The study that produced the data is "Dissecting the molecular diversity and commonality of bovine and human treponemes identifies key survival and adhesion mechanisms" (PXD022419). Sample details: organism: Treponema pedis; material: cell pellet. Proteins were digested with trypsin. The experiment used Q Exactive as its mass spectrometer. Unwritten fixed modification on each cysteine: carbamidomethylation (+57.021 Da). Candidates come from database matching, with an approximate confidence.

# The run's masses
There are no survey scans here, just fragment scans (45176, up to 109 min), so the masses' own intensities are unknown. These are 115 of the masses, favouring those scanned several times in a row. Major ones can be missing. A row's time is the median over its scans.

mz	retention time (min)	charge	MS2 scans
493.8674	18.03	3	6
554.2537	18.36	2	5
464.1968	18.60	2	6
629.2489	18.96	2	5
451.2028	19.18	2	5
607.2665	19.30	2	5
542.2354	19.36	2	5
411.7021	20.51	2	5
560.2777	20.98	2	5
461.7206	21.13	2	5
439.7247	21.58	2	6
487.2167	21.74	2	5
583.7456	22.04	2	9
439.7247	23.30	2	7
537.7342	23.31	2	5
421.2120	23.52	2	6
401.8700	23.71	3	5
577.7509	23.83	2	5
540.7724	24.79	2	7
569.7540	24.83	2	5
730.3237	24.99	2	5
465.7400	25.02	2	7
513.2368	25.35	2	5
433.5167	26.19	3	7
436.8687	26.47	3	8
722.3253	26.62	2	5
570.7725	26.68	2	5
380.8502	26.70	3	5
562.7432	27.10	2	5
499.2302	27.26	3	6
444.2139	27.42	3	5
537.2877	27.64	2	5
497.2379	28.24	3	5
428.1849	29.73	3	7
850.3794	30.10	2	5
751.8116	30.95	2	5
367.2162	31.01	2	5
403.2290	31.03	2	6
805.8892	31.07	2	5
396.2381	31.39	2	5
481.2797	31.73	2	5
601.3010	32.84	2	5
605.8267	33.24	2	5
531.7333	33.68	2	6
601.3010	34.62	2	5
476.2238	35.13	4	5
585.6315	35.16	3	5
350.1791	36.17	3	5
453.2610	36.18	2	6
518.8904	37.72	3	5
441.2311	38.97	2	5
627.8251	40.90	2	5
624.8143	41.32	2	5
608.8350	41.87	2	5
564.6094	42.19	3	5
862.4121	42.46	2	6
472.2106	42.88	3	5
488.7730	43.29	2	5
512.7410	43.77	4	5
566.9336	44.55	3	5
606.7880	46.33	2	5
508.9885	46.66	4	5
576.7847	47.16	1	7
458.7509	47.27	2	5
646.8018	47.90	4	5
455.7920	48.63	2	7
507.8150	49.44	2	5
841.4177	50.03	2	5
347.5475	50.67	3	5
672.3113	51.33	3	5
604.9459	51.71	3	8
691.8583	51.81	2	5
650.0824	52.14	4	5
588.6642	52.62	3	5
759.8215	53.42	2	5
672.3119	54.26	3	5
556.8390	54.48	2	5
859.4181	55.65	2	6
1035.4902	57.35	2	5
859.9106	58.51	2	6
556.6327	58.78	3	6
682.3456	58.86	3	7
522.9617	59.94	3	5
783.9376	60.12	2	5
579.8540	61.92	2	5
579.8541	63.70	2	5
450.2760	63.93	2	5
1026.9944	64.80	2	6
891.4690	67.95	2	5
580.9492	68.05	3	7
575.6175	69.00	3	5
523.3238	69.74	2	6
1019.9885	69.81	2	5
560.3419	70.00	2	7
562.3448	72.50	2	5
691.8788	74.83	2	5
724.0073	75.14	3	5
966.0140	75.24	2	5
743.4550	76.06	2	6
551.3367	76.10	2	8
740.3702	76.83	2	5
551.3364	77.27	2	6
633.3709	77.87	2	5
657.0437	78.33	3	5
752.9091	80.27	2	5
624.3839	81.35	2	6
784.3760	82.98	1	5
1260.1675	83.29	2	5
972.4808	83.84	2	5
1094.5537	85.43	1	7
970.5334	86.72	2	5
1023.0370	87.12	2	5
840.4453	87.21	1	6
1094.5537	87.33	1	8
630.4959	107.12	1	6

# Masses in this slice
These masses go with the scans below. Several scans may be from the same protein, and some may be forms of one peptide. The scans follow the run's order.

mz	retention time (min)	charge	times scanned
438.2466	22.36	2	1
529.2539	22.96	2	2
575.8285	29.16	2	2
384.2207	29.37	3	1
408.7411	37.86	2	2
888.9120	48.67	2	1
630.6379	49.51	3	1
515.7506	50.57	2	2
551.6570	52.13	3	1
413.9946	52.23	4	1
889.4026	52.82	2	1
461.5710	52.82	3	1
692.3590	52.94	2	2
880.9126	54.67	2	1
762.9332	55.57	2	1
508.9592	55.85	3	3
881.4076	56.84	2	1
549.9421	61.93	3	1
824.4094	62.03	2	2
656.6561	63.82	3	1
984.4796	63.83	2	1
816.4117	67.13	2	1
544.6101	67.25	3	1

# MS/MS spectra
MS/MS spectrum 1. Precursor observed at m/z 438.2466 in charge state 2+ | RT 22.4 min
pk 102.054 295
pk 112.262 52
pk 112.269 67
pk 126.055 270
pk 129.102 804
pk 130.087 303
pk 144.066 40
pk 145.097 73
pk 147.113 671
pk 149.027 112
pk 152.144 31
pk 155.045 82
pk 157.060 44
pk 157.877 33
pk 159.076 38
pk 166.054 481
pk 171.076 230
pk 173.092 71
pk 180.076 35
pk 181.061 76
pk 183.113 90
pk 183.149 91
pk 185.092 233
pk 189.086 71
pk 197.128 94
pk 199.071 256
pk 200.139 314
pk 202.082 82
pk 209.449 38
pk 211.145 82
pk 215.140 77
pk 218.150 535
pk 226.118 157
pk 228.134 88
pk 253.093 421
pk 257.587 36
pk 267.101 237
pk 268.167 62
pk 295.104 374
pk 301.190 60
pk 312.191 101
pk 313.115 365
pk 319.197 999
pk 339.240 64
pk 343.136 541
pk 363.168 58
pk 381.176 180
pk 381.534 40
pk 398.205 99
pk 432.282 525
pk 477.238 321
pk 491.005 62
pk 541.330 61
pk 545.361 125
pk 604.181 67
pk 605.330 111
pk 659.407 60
Annotation:
mz,ion
319.197,y3
129.102,y1-H2O
147.113,y1
218.150,y2
432.282,y4
313.115,b3-H2O
200.139,y2-H2O
130.087,y1-NH3
102.054,a1
199.071,b2-H2O
545.361,y5
189.086,a2
659.407,y6
301.190,y3-H2O
Call: ESNIITAK
P(correct): 98%

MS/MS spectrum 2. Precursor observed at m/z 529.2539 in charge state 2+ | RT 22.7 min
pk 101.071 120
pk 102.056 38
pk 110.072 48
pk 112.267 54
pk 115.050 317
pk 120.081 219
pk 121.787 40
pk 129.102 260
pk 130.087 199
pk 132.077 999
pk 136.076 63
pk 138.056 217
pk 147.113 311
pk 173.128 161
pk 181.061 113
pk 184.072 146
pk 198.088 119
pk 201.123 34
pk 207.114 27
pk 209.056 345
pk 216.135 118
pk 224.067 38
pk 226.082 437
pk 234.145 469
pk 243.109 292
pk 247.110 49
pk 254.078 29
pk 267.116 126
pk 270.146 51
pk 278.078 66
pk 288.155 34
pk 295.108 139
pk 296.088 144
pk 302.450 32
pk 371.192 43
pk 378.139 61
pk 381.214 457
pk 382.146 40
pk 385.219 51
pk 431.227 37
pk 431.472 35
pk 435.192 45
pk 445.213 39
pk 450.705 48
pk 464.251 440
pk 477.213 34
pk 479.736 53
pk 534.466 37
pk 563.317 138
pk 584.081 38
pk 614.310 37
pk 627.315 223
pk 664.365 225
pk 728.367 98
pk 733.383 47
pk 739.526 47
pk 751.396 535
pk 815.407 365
Annotation:
mz,ion
751.396,y7-CH4SO
234.145,y2
381.214,y3
464.251,y4-CH4SO
226.082,b2-NH3
815.407,y7
147.113,y1
243.109,b2
129.102,y1-H2O
664.365,y6-CH4SO
627.315,y5
120.081,immonium F
130.087,y1-NH3
563.317,y5-CH4SO
101.071,immonium Q
216.135,y2-H2O
728.367,y6
270.146,internal-STV-H2O
435.192,internal-STVM(ox)
382.146,internal-M(ox)FS
288.155,internal-STV
Call: NQSTVM(ox)FSK
P(correct): 99%

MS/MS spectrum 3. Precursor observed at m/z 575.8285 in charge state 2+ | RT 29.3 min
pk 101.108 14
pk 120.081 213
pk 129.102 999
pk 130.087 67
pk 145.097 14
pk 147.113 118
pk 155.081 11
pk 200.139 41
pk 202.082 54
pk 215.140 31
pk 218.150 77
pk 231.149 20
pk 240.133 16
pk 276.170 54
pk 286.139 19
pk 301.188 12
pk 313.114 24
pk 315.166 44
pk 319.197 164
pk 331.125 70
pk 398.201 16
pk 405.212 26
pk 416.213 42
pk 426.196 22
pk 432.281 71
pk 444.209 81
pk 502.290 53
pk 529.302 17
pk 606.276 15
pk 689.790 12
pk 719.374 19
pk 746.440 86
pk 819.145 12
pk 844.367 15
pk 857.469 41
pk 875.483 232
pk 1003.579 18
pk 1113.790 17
Relative to scan 1, this peptide measures about 275.16 Da heavier. Recurring here: scan 1's y1, y2, y3 and y4.
Annotation:
mz,ion
129.102,y1-H2O
875.483,y8
120.081,immonium F
319.197,y3
147.113,y1
746.440,y7
444.209,internal-ESNI
218.150,y2
432.281,y4
331.125,internal-ESN
130.087,y1-NH3
202.082,internal-SN
276.170,b2
502.290,y9^2
315.166,internal-SNI
200.139,y2-H2O
857.469,y8-H2O
215.140,internal-IT
405.212,b3
313.114,internal-ESN-H2O
719.374,b6
1003.579,y9
101.108,immonium K
301.188,y3-H2O
Call: FKESNIITAK
P(correct): 99%

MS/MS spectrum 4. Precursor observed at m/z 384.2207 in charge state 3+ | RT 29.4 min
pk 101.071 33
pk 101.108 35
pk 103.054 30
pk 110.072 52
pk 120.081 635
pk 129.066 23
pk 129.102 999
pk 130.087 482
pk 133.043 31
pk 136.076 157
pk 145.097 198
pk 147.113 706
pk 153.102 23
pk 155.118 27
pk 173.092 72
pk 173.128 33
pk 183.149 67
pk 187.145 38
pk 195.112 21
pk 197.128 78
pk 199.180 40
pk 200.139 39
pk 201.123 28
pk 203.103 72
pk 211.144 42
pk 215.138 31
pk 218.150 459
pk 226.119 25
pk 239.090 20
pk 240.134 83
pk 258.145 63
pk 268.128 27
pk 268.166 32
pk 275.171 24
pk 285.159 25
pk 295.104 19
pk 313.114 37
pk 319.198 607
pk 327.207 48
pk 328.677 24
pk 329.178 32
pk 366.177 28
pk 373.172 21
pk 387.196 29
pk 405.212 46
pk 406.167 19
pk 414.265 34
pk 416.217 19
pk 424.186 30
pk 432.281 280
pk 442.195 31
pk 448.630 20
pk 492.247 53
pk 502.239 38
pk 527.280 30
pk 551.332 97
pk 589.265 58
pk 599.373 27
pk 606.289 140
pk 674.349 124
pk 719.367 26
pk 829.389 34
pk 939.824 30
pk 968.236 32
The same neutral mass as scan 3, at another charge and at about the same time. Recurring here: scan 3's b3, b6, y1, y2, y3 and y4.
Annotation:
mz,ion
129.102,y1-H2O
147.113,y1
120.081,immonium F
319.198,y3
130.087,y1-NH3
218.150,y2
432.281,y4
145.097,internal-TA-CO
606.289,b5
240.134,internal-KE-H2O
197.128,internal-IT-H2O
173.092,internal-TA
258.145,internal-KE
589.265,b5-NH3
492.247,b4
405.212,b3
200.139,y2-H2O
187.145,internal-IT-CO
101.108,immonium K
414.265,y4-H2O
215.138,internal-IT
201.123,y2-NH3
719.367,b6
Call: FKESNIITAK
P(correct): 99%

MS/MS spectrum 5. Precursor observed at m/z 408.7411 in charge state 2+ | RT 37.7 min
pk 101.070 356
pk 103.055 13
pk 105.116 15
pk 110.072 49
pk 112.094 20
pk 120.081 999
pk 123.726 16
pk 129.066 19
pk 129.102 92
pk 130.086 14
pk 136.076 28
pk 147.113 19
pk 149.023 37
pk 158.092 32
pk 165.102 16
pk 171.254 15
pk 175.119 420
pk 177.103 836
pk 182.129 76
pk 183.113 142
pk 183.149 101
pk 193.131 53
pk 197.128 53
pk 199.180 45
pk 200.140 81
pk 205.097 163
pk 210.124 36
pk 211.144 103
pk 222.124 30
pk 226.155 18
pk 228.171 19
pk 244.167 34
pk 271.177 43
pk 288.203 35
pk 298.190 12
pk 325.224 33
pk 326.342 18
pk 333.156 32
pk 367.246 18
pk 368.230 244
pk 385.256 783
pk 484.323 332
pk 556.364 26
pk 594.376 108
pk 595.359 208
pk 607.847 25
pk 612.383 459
Annotation:
mz,ion
120.081,immonium F
177.103,a2
385.256,y3
612.383,y5
175.119,y1
101.070,immonium Q
484.323,y4
368.230,y3-NH3
595.359,y5-NH3
205.097,b2
211.144,internal-PL
183.149,internal-PL-CO
197.128,internal-VP
271.177,y2-NH3
288.203,y2
333.156,b3
158.092,y1-NH3
367.246,y3-H2O
Call: GFQVPLR
P(correct): 99%

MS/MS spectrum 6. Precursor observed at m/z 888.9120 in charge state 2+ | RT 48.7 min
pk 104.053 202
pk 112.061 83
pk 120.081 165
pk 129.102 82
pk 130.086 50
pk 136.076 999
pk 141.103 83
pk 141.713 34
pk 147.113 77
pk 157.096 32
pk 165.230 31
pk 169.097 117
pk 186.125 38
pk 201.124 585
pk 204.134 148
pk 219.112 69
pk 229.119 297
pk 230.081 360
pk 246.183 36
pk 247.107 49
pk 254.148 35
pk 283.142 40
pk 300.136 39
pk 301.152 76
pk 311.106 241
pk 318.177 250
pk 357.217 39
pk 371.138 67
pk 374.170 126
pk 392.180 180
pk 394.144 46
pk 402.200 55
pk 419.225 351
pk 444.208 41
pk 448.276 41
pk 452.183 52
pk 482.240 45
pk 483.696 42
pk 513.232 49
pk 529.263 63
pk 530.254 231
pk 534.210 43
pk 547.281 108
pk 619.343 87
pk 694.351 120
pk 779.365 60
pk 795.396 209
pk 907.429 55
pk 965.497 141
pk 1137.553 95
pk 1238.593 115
Annotation:
mz,ion
136.076,immonium Y
201.124,a2
419.225,y4
229.119,b2
318.177,y3
311.106,internal-YM(ox)
530.254,y5-NH3
795.396,y7
104.053,immonium M
392.180,b3
120.081,immonium F
204.134,y2
965.497,y9
374.170,b3-H2O
694.351,y6
1238.593,y12
547.281,y5
1137.553,y11
129.102,y1-H2O
147.113,y1
301.152,y3-NH3
402.200,y4-NH3
130.086,y1-NH3
186.125,y2-H2O
Call: DIYM(ox)TGDGLTFQTNGK
P(correct): 99%

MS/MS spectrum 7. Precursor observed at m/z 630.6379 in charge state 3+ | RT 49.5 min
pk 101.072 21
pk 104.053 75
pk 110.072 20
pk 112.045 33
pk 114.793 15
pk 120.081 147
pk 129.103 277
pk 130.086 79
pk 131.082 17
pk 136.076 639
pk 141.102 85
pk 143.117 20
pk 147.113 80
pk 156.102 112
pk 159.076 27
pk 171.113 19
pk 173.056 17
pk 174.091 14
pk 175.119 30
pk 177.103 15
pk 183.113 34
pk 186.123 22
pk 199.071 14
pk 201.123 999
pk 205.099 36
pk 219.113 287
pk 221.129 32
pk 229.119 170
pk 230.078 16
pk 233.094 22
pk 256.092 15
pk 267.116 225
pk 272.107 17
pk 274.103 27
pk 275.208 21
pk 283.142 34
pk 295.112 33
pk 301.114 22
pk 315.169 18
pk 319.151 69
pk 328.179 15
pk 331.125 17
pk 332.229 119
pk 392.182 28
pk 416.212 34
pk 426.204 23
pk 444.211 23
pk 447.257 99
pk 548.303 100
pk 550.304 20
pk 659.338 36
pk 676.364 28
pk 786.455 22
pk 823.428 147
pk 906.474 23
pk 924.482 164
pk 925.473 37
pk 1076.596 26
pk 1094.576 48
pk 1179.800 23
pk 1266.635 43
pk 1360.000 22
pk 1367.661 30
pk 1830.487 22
Against scan 6, the neutral mass is about 113.08 Da heavier. The peaks in common include scan 6's b2, b3 and y1.
Annotation:
mz,ion
201.123,a2
136.076,immonium Y
129.103,y1-H2O
267.116,internal-YM-CO
229.119,b2
924.482,y8
823.428,y7
120.081,immonium F
332.229,y3
548.303,y5
447.257,y4
147.113,y1
130.086,y1-NH3
104.053,immonium M
1094.576,y10
1266.635,y12
659.338,y6-NH3
205.099,internal-MT-CO
295.112,internal-YM
392.182,b3
676.364,y6
159.076,internal-TG
274.103,internal-TGD
906.474,y8-H2O
186.123,internal-GK
233.094,internal-MT
275.208,y2
101.072,immonium Q
143.117,internal-GL-CO
171.113,internal-GL
131.082,internal-TG-CO
331.125,internal-TGDG
173.056,internal-GD
230.078,internal-GDG
256.092,internal-TGD-H2O
Call: DIYMTGDGLTFQTN(deam)GKK
P(correct): 99%

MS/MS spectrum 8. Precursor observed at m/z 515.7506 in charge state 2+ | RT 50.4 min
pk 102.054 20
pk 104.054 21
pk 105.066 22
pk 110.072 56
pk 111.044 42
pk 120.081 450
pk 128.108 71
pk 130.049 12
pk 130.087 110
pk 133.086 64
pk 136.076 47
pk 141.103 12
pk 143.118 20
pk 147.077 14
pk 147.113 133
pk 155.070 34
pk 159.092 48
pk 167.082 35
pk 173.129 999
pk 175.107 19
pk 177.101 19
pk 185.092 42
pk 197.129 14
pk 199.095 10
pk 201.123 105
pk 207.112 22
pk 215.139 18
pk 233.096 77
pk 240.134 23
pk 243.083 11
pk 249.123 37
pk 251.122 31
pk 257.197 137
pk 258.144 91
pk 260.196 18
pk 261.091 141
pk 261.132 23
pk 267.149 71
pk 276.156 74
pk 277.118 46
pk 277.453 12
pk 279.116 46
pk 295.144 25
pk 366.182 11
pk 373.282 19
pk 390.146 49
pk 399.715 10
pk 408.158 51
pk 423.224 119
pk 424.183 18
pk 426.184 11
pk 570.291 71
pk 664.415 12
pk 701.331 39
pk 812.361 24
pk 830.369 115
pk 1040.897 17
Annotation:
mz,ion
173.129,a2
120.081,immonium F
261.091,internal-EM
147.113,y1
423.224,y3
830.369,y6
130.087,y1-NH3
201.123,b2
258.144,y2-H2O
233.096,internal-EM-CO
276.156,y2
267.149,internal-FF-CO
570.291,y4
408.158,internal-EMF
390.146,internal-EMF-H2O
279.116,internal-MF
277.118,internal-FE
701.331,y5
249.123,internal-FE-CO
251.122,internal-MF-CO
295.144,internal-FF
812.361,y6-H2O
104.054,immonium M
102.054,immonium E
424.183,internal-FFE
426.184,internal-MFF
Call: SIEMFFEK
P(correct): 99%

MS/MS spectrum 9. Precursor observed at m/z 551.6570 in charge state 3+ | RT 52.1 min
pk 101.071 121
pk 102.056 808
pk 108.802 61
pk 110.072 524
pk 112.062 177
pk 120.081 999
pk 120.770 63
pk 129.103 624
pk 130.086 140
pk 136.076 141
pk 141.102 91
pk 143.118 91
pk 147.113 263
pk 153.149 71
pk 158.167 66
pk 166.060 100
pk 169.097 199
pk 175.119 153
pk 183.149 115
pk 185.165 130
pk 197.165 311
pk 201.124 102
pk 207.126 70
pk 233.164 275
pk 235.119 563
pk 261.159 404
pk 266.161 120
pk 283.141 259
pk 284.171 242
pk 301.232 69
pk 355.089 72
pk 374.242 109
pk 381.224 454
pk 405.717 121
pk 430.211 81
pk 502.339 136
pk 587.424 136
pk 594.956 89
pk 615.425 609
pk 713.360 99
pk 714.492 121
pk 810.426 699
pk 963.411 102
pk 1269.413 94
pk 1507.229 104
Annotation:
mz,ion
120.081,immonium F
102.056,immonium E
810.426,y7
129.103,y1-H2O
615.425,b5
235.119,internal-PH
110.072,immonium H
381.224,y3
261.159,internal-LF
233.164,internal-LF-CO
147.113,y1
283.141,internal-PAN
284.171,y2
169.097,internal-PA
130.086,y1-NH3
587.424,a5
502.339,b4
405.717,y7^2
714.492,b6
266.161,y2-H2O
374.242,internal-LFL
141.102,internal-PA-CO
430.211,internal-PANF
207.126,internal-PH-CO
Call: KLFLLVEPANFPHK
P(correct): 99%

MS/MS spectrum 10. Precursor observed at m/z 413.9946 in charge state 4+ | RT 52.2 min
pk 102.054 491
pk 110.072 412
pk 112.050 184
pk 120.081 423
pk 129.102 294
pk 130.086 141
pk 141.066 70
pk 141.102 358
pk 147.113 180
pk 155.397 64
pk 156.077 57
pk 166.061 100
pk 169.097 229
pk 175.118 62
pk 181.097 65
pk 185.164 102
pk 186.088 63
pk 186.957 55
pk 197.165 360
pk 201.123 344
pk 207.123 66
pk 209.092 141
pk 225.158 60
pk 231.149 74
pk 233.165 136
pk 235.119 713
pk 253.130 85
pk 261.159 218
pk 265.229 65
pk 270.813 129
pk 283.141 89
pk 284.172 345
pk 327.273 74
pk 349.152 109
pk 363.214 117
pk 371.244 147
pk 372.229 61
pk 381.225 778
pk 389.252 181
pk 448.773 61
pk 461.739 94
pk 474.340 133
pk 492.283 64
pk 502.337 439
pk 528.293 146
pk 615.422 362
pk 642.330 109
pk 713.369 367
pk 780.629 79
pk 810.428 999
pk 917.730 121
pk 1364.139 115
The same neutral mass as scan 9, at another charge and at about the same time. Shared peaks include scan 9's b4, b5, y1, y2, y3 and y7.
Annotation:
mz,ion
810.428,y7
381.225,y3
235.119,internal-PH
102.054,immonium E
502.337,b4
120.081,immonium F
110.072,immonium H
713.369,y6
615.422,b5
141.102,internal-PA-CO
284.172,y2
129.102,y1-H2O
169.097,internal-PA
261.159,internal-LF
389.252,b3
147.113,y1
371.244,b3-H2O
528.293,y4
130.086,y1-NH3
233.165,internal-LF-CO
270.813,y7^3
363.214,y3-H2O
642.330,y5
283.141,internal-PAN
207.123,internal-PH-CO
186.088,internal-AN
372.229,b3-NH3
225.158,b2-NH3
Call: KLFLLVEPANFPHK
P(correct): 99%

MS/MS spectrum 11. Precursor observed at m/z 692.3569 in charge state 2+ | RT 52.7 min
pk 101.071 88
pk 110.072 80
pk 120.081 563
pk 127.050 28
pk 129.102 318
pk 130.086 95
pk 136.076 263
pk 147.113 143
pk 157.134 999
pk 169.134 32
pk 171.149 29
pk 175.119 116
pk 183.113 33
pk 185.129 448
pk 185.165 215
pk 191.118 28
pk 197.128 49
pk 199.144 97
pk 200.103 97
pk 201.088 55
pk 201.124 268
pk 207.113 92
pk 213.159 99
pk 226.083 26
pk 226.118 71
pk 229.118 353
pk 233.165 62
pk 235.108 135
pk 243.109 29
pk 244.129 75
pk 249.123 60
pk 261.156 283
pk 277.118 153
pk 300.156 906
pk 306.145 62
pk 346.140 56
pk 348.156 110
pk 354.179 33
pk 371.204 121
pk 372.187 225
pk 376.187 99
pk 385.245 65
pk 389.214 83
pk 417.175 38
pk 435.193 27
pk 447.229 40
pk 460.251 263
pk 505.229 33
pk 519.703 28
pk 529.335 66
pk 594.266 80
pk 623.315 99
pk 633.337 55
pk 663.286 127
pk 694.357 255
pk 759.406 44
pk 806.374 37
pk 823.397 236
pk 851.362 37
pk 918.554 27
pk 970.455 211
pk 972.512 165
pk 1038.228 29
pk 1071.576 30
Annotation:
mz,ion
157.134,a2
300.156,b3
120.081,immonium F
185.129,b2
229.118,internal-ID
129.102,y1-H2O
261.156,y2
201.124,internal-ID-CO
460.251,y4
136.076,immonium Y
694.357,y6
823.397,y7
372.187,y3-NH3
970.455,y8
277.118,internal-FE
147.113,y1
235.108,internal-AY
371.204,y3-H2O
348.156,internal-FEA
376.187,internal-DLF
623.315,y5
200.103,internal-AQ
130.086,y1-NH3
207.113,internal-AY-CO
101.071,immonium Q
389.214,y3
244.129,y2-NH3
306.145,internal-AYA
249.123,internal-FE-CO
201.088,internal-EA
806.374,y7-NH3
505.229,internal-DLFE
243.109,internal-QN
Call: AIDLFEAYAQNK at M+1
P(correct): 99%

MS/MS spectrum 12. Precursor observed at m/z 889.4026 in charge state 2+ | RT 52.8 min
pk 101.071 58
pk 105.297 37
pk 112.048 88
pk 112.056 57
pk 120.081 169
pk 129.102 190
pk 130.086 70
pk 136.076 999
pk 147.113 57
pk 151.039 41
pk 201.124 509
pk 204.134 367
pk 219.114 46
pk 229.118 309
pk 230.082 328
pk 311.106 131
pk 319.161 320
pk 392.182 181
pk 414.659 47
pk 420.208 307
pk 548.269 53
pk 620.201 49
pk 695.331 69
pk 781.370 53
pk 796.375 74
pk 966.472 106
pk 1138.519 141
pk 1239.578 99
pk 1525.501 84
Relative to scan 6, the neutral mass is about 0.98 Da heavier. The peaks in common include that scan's b2, b3, y1 and y2. Moved by the same mass: that scan's y3 to 319.161, y4 to 420.208, y5 to 548.269, y6 to 695.331, y7 to 796.375.
Annotation:
mz,ion
136.076,immonium Y
201.124,a2
204.134,y2
319.161,y3
229.118,b2
420.208,y4
129.102,y1-H2O
392.182,b3
120.081,immonium F
1138.519,y11
311.106,internal-YM(ox)
966.472,y9
1239.578,y12
796.375,y7
130.086,y1-NH3
695.331,y6
101.071,immonium Q
147.113,y1
548.269,y5
Call: DIYM(ox)TGDGLTFQTN(deam)GK
P(correct): 99%

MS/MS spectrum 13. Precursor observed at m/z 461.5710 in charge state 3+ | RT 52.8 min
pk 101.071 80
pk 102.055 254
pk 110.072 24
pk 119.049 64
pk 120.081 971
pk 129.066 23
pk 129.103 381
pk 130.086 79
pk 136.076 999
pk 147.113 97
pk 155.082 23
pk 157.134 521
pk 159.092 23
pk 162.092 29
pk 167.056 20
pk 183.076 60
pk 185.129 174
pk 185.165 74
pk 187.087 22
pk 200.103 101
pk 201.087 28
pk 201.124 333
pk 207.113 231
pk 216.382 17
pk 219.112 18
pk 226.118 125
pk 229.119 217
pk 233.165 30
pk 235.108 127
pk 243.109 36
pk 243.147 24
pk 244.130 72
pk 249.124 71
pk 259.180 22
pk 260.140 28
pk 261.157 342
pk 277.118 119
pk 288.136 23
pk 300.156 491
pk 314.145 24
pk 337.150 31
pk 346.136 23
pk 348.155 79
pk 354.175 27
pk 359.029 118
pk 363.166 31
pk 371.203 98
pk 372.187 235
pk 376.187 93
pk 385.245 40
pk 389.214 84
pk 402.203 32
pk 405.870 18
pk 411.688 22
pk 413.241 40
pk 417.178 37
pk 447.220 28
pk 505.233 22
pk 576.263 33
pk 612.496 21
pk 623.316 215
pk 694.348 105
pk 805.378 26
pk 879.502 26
Annotation:
mz,ion
136.076,immonium Y
120.081,immonium F
157.134,a2
300.156,b3
129.103,y1-H2O
261.157,y2
201.124,internal-ID-CO
102.055,immonium E
372.187,y3-NH3
207.113,internal-AY-CO
229.119,internal-ID
623.316,y5
185.129,b2
235.108,internal-AY
277.118,internal-FE
694.348,y6
200.103,internal-AQ
371.203,y3-H2O
147.113,y1
376.187,internal-DLF
389.214,y3
101.071,immonium Q
130.086,y1-NH3
348.155,internal-FEA
244.130,y2-NH3
249.124,internal-FE-CO
183.076,internal-EA-H2O
385.245,a4
413.241,b4
243.109,internal-QN
363.166,internal-YAQ
201.087,internal-EA
805.378,y7-H2O
243.147,y2-H2O
314.145,internal-AQN
505.233,internal-DLFE
Call: AIDLFEAYAQNK
P(correct): 99%

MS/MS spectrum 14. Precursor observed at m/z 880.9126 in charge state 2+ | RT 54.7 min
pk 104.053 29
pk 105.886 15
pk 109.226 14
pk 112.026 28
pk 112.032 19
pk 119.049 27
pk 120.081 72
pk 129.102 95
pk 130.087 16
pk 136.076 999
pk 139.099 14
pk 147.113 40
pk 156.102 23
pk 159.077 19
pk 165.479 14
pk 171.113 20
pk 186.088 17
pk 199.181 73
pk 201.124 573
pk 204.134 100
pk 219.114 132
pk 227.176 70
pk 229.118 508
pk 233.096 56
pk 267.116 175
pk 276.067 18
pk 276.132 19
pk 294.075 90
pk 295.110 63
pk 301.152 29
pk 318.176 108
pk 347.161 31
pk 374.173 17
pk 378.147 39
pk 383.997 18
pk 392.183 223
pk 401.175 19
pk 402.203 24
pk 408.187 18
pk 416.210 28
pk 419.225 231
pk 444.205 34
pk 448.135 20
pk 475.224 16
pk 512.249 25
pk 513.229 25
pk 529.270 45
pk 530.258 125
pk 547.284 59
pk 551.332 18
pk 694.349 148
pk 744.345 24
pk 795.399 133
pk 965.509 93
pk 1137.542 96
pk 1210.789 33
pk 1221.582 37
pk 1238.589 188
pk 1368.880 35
Compared with scan 6, the neutral mass is about 16.00 Da lighter. Recurring here: that scan's y3, y4, y5, y6, y7, y9, y11 and y12.
Annotation:
mz,ion
136.076,immonium Y
201.124,a2
229.118,b2
419.225,y4
392.183,b3
1238.589,y12
267.116,internal-YM-CO
694.349,y6
795.399,y7
530.258,y5-NH3
318.176,y3
204.134,y2
1137.542,y11
129.102,y1-H2O
965.509,y9
120.081,immonium F
295.110,internal-YM
547.284,y5
233.096,internal-MT
529.270,y5-H2O
147.113,y1
1221.582,y12-NH3
104.053,immonium M
301.152,y3-NH3
402.203,y4-NH3
171.113,internal-GL
276.132,internal-FQ
401.175,internal-QTNG
159.077,internal-TG
374.173,b3-H2O
130.087,y1-NH3
Call: DIYMTGDGLTFQTNGK
P(correct): 99%

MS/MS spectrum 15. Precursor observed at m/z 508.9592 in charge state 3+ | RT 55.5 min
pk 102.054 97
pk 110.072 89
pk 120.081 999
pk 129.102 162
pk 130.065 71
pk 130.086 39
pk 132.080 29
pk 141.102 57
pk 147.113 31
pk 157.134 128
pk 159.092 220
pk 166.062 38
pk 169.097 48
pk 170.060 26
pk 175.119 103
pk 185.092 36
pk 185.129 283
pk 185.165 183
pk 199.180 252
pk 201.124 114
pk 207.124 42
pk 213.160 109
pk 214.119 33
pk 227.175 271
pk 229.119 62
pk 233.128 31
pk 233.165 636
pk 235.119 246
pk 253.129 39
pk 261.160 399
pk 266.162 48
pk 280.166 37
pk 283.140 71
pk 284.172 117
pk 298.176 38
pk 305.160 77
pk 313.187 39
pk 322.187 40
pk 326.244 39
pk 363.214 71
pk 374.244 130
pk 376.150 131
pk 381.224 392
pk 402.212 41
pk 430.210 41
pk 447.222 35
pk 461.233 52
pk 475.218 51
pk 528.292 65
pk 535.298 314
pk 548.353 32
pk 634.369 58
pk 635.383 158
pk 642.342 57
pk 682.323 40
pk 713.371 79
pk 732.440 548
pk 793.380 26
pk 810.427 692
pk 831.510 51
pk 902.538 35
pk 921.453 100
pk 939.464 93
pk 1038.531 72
Against scan 9, the neutral mass is about 128.09 Da lighter. Recurring here: that scan's y1, y2, y3 and y7. Shifted by that mass: scan 9's b4 to 374.244 (b3 here).
Annotation:
mz,ion
120.081,immonium F
810.427,y7
233.165,a2
261.160,b2
381.224,y3
227.175,internal-LL
199.180,internal-LL-CO
235.119,internal-PH
185.165,internal-LV-CO
129.102,y1-H2O
374.244,b3
284.172,y2
201.124,internal-VE-CO
213.160,internal-LV
921.453,y8-H2O
102.054,immonium E
939.464,y8
110.072,immonium H
713.371,y6
1038.531,y9
363.214,y3-H2O
283.140,internal-PAN
528.292,y4
229.119,internal-VE
141.102,internal-PA-CO
642.342,y5
461.233,y8-H2O^2
266.162,y2-H2O
169.097,internal-PA
207.124,internal-PH-CO
430.210,internal-PANF
326.244,internal-LLV
130.086,y1-NH3
147.113,y1
Call: LFLLVEPANFPHK
P(correct): 99%
Likely also present: IAVPSIIFR [z=2] - y1 175.119, b2 185.129, y2 322.187, y4 548.353, y5 635.383, y6 732.440, y7 831.510

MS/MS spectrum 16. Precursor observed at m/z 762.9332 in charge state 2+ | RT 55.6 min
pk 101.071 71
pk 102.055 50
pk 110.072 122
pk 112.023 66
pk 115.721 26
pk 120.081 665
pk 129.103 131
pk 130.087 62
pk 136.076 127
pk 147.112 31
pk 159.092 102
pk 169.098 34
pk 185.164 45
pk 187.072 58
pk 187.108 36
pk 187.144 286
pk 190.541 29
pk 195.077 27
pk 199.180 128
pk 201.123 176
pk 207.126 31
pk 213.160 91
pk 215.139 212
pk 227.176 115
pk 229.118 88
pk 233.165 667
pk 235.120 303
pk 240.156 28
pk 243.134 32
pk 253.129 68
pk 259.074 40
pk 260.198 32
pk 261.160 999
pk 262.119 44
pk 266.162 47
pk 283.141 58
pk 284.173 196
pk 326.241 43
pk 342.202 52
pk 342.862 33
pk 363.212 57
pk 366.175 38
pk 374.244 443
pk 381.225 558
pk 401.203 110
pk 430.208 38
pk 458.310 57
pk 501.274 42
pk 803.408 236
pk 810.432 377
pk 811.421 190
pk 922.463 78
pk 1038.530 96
Same neutral mass as scan 15, in a different charge state and at about the same time. Shared peaks include scan 15's b2, b3, y1, y2, y3, y7 and y9.
Annotation:
mz,ion
261.160,b2
233.165,a2
120.081,immonium F
381.225,y3
374.244,b3
810.432,y7
235.120,internal-PH
284.173,y2
201.123,internal-VE-CO
129.103,y1-H2O
199.180,internal-LL-CO
110.072,immonium H
227.176,internal-LL
1038.530,y9
213.160,internal-LV
229.118,internal-VE
130.087,y1-NH3
283.141,internal-PAN
363.212,y3-H2O
342.202,internal-LVE
102.055,immonium E
266.162,y2-H2O
185.164,internal-LV-CO
262.119,internal-NF
326.241,internal-LLV
430.208,internal-PANF
169.098,internal-PA
207.126,internal-PH-CO
147.112,y1
Call: LFLLVEPANFPHK
P(correct): 99%

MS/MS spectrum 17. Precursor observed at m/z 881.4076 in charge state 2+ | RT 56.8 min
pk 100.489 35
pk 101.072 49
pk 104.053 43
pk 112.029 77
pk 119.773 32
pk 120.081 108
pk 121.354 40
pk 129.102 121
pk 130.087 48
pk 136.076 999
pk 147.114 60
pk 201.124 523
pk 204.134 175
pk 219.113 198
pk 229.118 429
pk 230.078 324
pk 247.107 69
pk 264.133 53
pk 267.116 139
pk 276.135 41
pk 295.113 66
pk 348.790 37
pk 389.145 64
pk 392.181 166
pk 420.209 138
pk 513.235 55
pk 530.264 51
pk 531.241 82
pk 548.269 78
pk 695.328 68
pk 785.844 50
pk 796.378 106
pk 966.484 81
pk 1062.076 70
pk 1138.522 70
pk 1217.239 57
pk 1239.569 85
Against scan 14, the neutral mass is about 0.99 Da heavier. The peaks in common include scan 14's b2, b3, y1 and y2. Moved by the same mass: that scan's y4 to 420.209, y5 to 548.269, y6 to 695.328, y7 to 796.378, y9 to 966.484.
Annotation:
mz,ion
136.076,immonium Y
201.124,a2
229.118,b2
230.078,internal-GDG
204.134,y2
392.181,b3
267.116,internal-YM-CO
420.209,y4
129.102,y1-H2O
120.081,immonium F
796.378,y7
1239.569,y12
531.241,y5-NH3
966.484,y9
548.269,y5
1138.522,y11
695.328,y6
295.113,internal-YM
147.114,y1
530.264,y5-H2O
101.072,immonium Q
130.087,y1-NH3
104.053,immonium M
276.135,internal-FQ
Call: DIYMTGDGLTFQTN(deam)GK
P(correct): 98%

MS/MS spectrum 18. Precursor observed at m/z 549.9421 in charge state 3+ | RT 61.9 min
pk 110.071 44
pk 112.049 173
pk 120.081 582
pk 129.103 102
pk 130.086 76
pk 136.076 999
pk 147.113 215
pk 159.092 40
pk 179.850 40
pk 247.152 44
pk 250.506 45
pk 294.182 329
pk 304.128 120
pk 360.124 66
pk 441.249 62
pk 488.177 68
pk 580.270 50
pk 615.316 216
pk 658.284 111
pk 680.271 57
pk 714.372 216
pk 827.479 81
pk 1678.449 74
Annotation:
mz,ion
136.076,immonium Y
120.081,immonium F
294.182,y2
615.316,y5
714.372,y6
147.113,y1
658.284,b6
129.103,y1-H2O
827.479,y7
130.086,y1-NH3
488.177,internal-PM(ox)DQ
360.124,internal-PM(ox)D
441.249,y3
Call: LPM(ox)DQGYIVSSFFK
P(correct): 99%

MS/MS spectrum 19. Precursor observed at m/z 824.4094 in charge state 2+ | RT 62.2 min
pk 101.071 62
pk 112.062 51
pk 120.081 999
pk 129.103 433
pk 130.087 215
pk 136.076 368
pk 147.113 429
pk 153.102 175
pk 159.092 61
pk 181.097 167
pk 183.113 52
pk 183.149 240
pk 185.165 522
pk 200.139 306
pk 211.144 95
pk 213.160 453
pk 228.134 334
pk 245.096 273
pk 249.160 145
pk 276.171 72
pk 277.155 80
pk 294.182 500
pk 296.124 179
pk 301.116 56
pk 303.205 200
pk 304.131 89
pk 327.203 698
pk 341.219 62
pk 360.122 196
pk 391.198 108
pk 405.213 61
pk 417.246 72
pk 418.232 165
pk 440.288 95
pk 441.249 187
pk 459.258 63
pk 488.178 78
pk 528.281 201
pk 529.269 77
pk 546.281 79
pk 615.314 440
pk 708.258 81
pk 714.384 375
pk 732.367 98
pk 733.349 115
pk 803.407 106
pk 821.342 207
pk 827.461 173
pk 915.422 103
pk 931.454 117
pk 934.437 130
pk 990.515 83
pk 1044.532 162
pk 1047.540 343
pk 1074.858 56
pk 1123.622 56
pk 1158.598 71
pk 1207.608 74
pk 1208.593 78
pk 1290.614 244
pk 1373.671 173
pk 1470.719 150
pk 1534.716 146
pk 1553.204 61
The same neutral mass as scan 18, at another charge and at about the same time. Shared peaks include that scan's y1, y2, y3, y5, y6 and y7.
Annotation:
mz,ion
120.081,immonium F
294.182,y2
615.314,y5
129.103,y1-H2O
147.113,y1
714.384,y6
136.076,immonium Y
1047.540,y9
245.096,internal-PM(ox)
1290.614,y11
183.149,a2
130.087,y1-NH3
821.342,b7
528.281,y4
360.122,internal-PM(ox)D
441.249,y3
827.461,y7
1373.671,y12-CH4SO
1470.719,y13-CH4SO
1534.716,y13
934.437,b8
211.144,b2
990.515,y8
277.155,y2-NH3
488.178,internal-PM(ox)DQ
276.171,y2-H2O
1158.598,y10-NH3
101.071,immonium Q
301.116,internal-DQG
Call: LPM(ox)DQGYIVSSFFK
P(correct): 99%
Likely also present: VLNLYIQAWENGVK [z=2] - b2 213.160, y3 303.205, b3 327.203, y4 417.246, b4 440.288, y6 732.367, y7 803.407, y10 1207.608

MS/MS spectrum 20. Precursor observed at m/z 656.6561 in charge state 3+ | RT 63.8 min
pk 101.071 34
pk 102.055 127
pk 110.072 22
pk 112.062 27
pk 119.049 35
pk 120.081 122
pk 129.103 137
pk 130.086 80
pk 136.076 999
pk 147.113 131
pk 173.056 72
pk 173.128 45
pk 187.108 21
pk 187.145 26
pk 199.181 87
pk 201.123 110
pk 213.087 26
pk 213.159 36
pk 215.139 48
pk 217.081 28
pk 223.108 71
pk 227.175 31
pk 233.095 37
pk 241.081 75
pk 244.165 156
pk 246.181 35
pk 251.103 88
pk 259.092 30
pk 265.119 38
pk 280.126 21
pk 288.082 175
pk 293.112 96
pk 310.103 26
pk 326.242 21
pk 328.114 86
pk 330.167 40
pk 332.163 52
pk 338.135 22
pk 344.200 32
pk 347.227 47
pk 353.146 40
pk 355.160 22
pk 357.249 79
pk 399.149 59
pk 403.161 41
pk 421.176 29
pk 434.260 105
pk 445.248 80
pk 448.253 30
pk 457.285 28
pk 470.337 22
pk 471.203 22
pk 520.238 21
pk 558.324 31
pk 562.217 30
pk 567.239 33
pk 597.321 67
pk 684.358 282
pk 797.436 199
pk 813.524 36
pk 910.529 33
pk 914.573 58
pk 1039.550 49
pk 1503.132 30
Annotation:
mz,ion
136.076,immonium Y
684.358,y6
797.436,y7
129.103,y1-H2O
147.113,y1
102.055,a1
201.123,internal-IS
434.260,y4
293.112,internal-YE
251.103,internal-YS
199.181,internal-II-CO
328.114,b3-H2O
130.086,y1-NH3
241.081,b2-H2O
223.108,internal-YS-CO
597.321,y5
399.149,b4-H2O
1039.550,y9
347.227,y3
173.128,internal-IS-CO
265.119,internal-YE-CO
246.181,y2
910.529,y8
227.175,internal-II
259.092,b2
562.217,b5-H2O
217.081,internal-ES
338.135,internal-SYS
187.108,internal-SV
Call: EESAYSVYEIISYSTVK
P(correct): 99%

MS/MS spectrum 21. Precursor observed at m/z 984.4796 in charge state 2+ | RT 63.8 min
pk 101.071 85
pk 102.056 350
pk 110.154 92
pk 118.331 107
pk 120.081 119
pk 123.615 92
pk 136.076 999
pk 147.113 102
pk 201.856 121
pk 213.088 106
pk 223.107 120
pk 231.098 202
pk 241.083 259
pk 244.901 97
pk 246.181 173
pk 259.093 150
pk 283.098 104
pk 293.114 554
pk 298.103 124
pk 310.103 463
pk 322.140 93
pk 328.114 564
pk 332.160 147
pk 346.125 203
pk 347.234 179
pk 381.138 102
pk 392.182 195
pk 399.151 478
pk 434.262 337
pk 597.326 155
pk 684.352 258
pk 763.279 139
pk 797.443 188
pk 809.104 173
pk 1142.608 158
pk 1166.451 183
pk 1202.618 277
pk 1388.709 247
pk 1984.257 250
The same neutral mass as scan 20, in a different charge state and at about the same time. Recurring here: that scan's b2, y1, y2, y3, y4, y5, y6 and y7.
Annotation:
mz,ion
136.076,immonium Y
328.114,b3-H2O
293.114,internal-YE
399.151,b4-H2O
102.056,a1
434.262,y4
1202.618,y10
241.083,b2-H2O
684.352,y6
346.125,b3
231.098,a2
392.182,internal-VYE
797.443,y7
347.234,y3
246.181,y2
597.326,y5
259.093,b2
147.113,y1
322.140,internal-SAY
Call: EESAYSVYEIISYSTVK
P(correct): 99%

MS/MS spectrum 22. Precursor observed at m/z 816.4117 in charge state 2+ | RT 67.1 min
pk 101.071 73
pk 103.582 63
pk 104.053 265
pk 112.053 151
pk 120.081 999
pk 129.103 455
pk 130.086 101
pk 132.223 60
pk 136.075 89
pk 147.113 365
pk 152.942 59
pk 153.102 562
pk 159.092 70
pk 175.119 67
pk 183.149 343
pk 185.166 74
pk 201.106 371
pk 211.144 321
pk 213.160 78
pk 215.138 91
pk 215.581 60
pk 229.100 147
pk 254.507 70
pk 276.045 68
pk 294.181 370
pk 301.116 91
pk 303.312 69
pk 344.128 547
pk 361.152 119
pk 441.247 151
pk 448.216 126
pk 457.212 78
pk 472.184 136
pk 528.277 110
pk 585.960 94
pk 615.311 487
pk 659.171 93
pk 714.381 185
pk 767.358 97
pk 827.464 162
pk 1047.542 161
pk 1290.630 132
Relative to scan 19, the neutral mass is about 16.00 Da lighter. Recurring here: scan 19's y2, y3, y4, y5, y6, y7, y9 and y11.
Annotation:
mz,ion
120.081,immonium F
344.128,internal-PMD
615.311,y5
129.103,y1-H2O
201.106,internal-PM-CO
294.181,y2
147.113,y1
183.149,a2
211.144,b2
104.053,immonium M
714.381,y6
827.464,y7
1047.542,y9
441.247,y3
229.100,internal-PM
472.184,internal-PMDQ
1290.630,y11
528.277,y4
130.086,y1-NH3
301.116,internal-DQG
136.075,immonium Y
213.160,internal-IV
457.212,b4
185.166,internal-IV-CO
101.071,immonium Q
Call: LPMDQGYIVSSFFK
P(correct): 99%

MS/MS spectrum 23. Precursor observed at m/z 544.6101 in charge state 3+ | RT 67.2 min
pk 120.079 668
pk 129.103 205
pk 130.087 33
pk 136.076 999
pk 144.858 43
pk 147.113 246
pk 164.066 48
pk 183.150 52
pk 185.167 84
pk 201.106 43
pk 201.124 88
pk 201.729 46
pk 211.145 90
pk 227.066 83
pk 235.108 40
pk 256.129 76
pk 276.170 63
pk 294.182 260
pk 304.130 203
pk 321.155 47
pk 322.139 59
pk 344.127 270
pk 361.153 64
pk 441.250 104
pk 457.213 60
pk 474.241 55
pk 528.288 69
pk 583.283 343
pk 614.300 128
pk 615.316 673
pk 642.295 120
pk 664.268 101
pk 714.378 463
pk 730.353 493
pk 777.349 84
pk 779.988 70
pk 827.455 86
Same neutral mass as scan 22, in a different charge state and at about the same time. The peaks in common include that scan's b2, b4, y1, y2, y3, y4, y5 and y6.
Annotation:
mz,ion
136.076,immonium Y
615.316,y5
120.079,immonium F
714.378,y6
344.127,internal-PMD
294.182,y2
147.113,y1
129.103,y1-H2O
304.130,internal-SSF-H2O
614.300,a6
642.295,b6
441.250,y3
211.145,b2
256.129,y4-NH3^2
528.288,y4
276.170,y2-H2O
457.213,b4
322.139,internal-SSF
183.150,a2
235.108,internal-SF
130.087,y1-NH3
Call: LPMDQGYIVSSFFK
P(correct): 99%

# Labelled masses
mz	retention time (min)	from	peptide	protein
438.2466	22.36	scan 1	ESNIITAK	Uncharacterized protein (S6A1Q5)
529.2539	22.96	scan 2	NQSTVM(ox)FSK	Uncharacterized protein (S6A1Q5)
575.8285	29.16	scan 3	FKESNIITAK	Uncharacterized protein (S6A1Q5)
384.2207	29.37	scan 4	FKESNIITAK	Uncharacterized protein (S6A1Q5)
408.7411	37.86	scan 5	GFQVPLR	Uncharacterized protein (S6A1Q5)
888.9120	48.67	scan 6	DIYM(ox)TGDGLTFQTNGK	Uncharacterized protein (S6A1Q5)
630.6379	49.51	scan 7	DIYMTGDGLTFQTN(deam)GKK	Uncharacterized protein (S6A1Q5)
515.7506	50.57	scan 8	SIEMFFEK	Uncharacterized protein (S6A1Q5)
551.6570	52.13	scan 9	KLFLLVEPANFPHK	Uncharacterized protein (S6A1Q5)
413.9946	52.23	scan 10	KLFLLVEPANFPHK	Uncharacterized protein (S6A1Q5)
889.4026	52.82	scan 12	DIYM(ox)TGDGLTFQTN(deam)GK	Uncharacterized protein (S6A1Q5)
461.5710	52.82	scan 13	AIDLFEAYAQNK	Uncharacterized protein (S6A1Q5)
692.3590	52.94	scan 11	AIDLFEAYAQNK at M+1	Uncharacterized protein (S6A1Q5)
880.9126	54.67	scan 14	DIYMTGDGLTFQTNGK	Uncharacterized protein (S6A1Q5)
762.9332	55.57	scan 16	LFLLVEPANFPHK	Uncharacterized protein (S6A1Q5)
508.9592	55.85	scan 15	LFLLVEPANFPHK	Uncharacterized protein (S6A1Q5)
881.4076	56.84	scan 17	DIYMTGDGLTFQTN(deam)GK	Uncharacterized protein (S6A1Q5)
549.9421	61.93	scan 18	LPM(ox)DQGYIVSSFFK	Uncharacterized protein (S6A1Q5)
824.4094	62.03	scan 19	LPM(ox)DQGYIVSSFFK	Uncharacterized protein (S6A1Q5)
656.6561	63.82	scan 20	EESAYSVYEIISYSTVK	Uncharacterized protein (S6A1Q5)
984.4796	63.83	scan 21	EESAYSVYEIISYSTVK	Uncharacterized protein (S6A1Q5)
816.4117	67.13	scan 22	LPMDQGYIVSSFFK	Uncharacterized protein (S6A1Q5)
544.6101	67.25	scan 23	LPMDQGYIVSSFFK	Uncharacterized protein (S6A1Q5)

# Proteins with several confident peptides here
- Scans 1, 2, 3, 4, 5, 6, 7, 8, 9, 10, 11, 12, 13, 14, 15, 16, 17, 18, 19, 20, 21, 22 and 23: 12 peptides of Uncharacterized protein (TPE_2369, S6A1Q5, Treponema pedis). These scans cover residues 6-78, 88-113 and 145-152 of its 185 residues.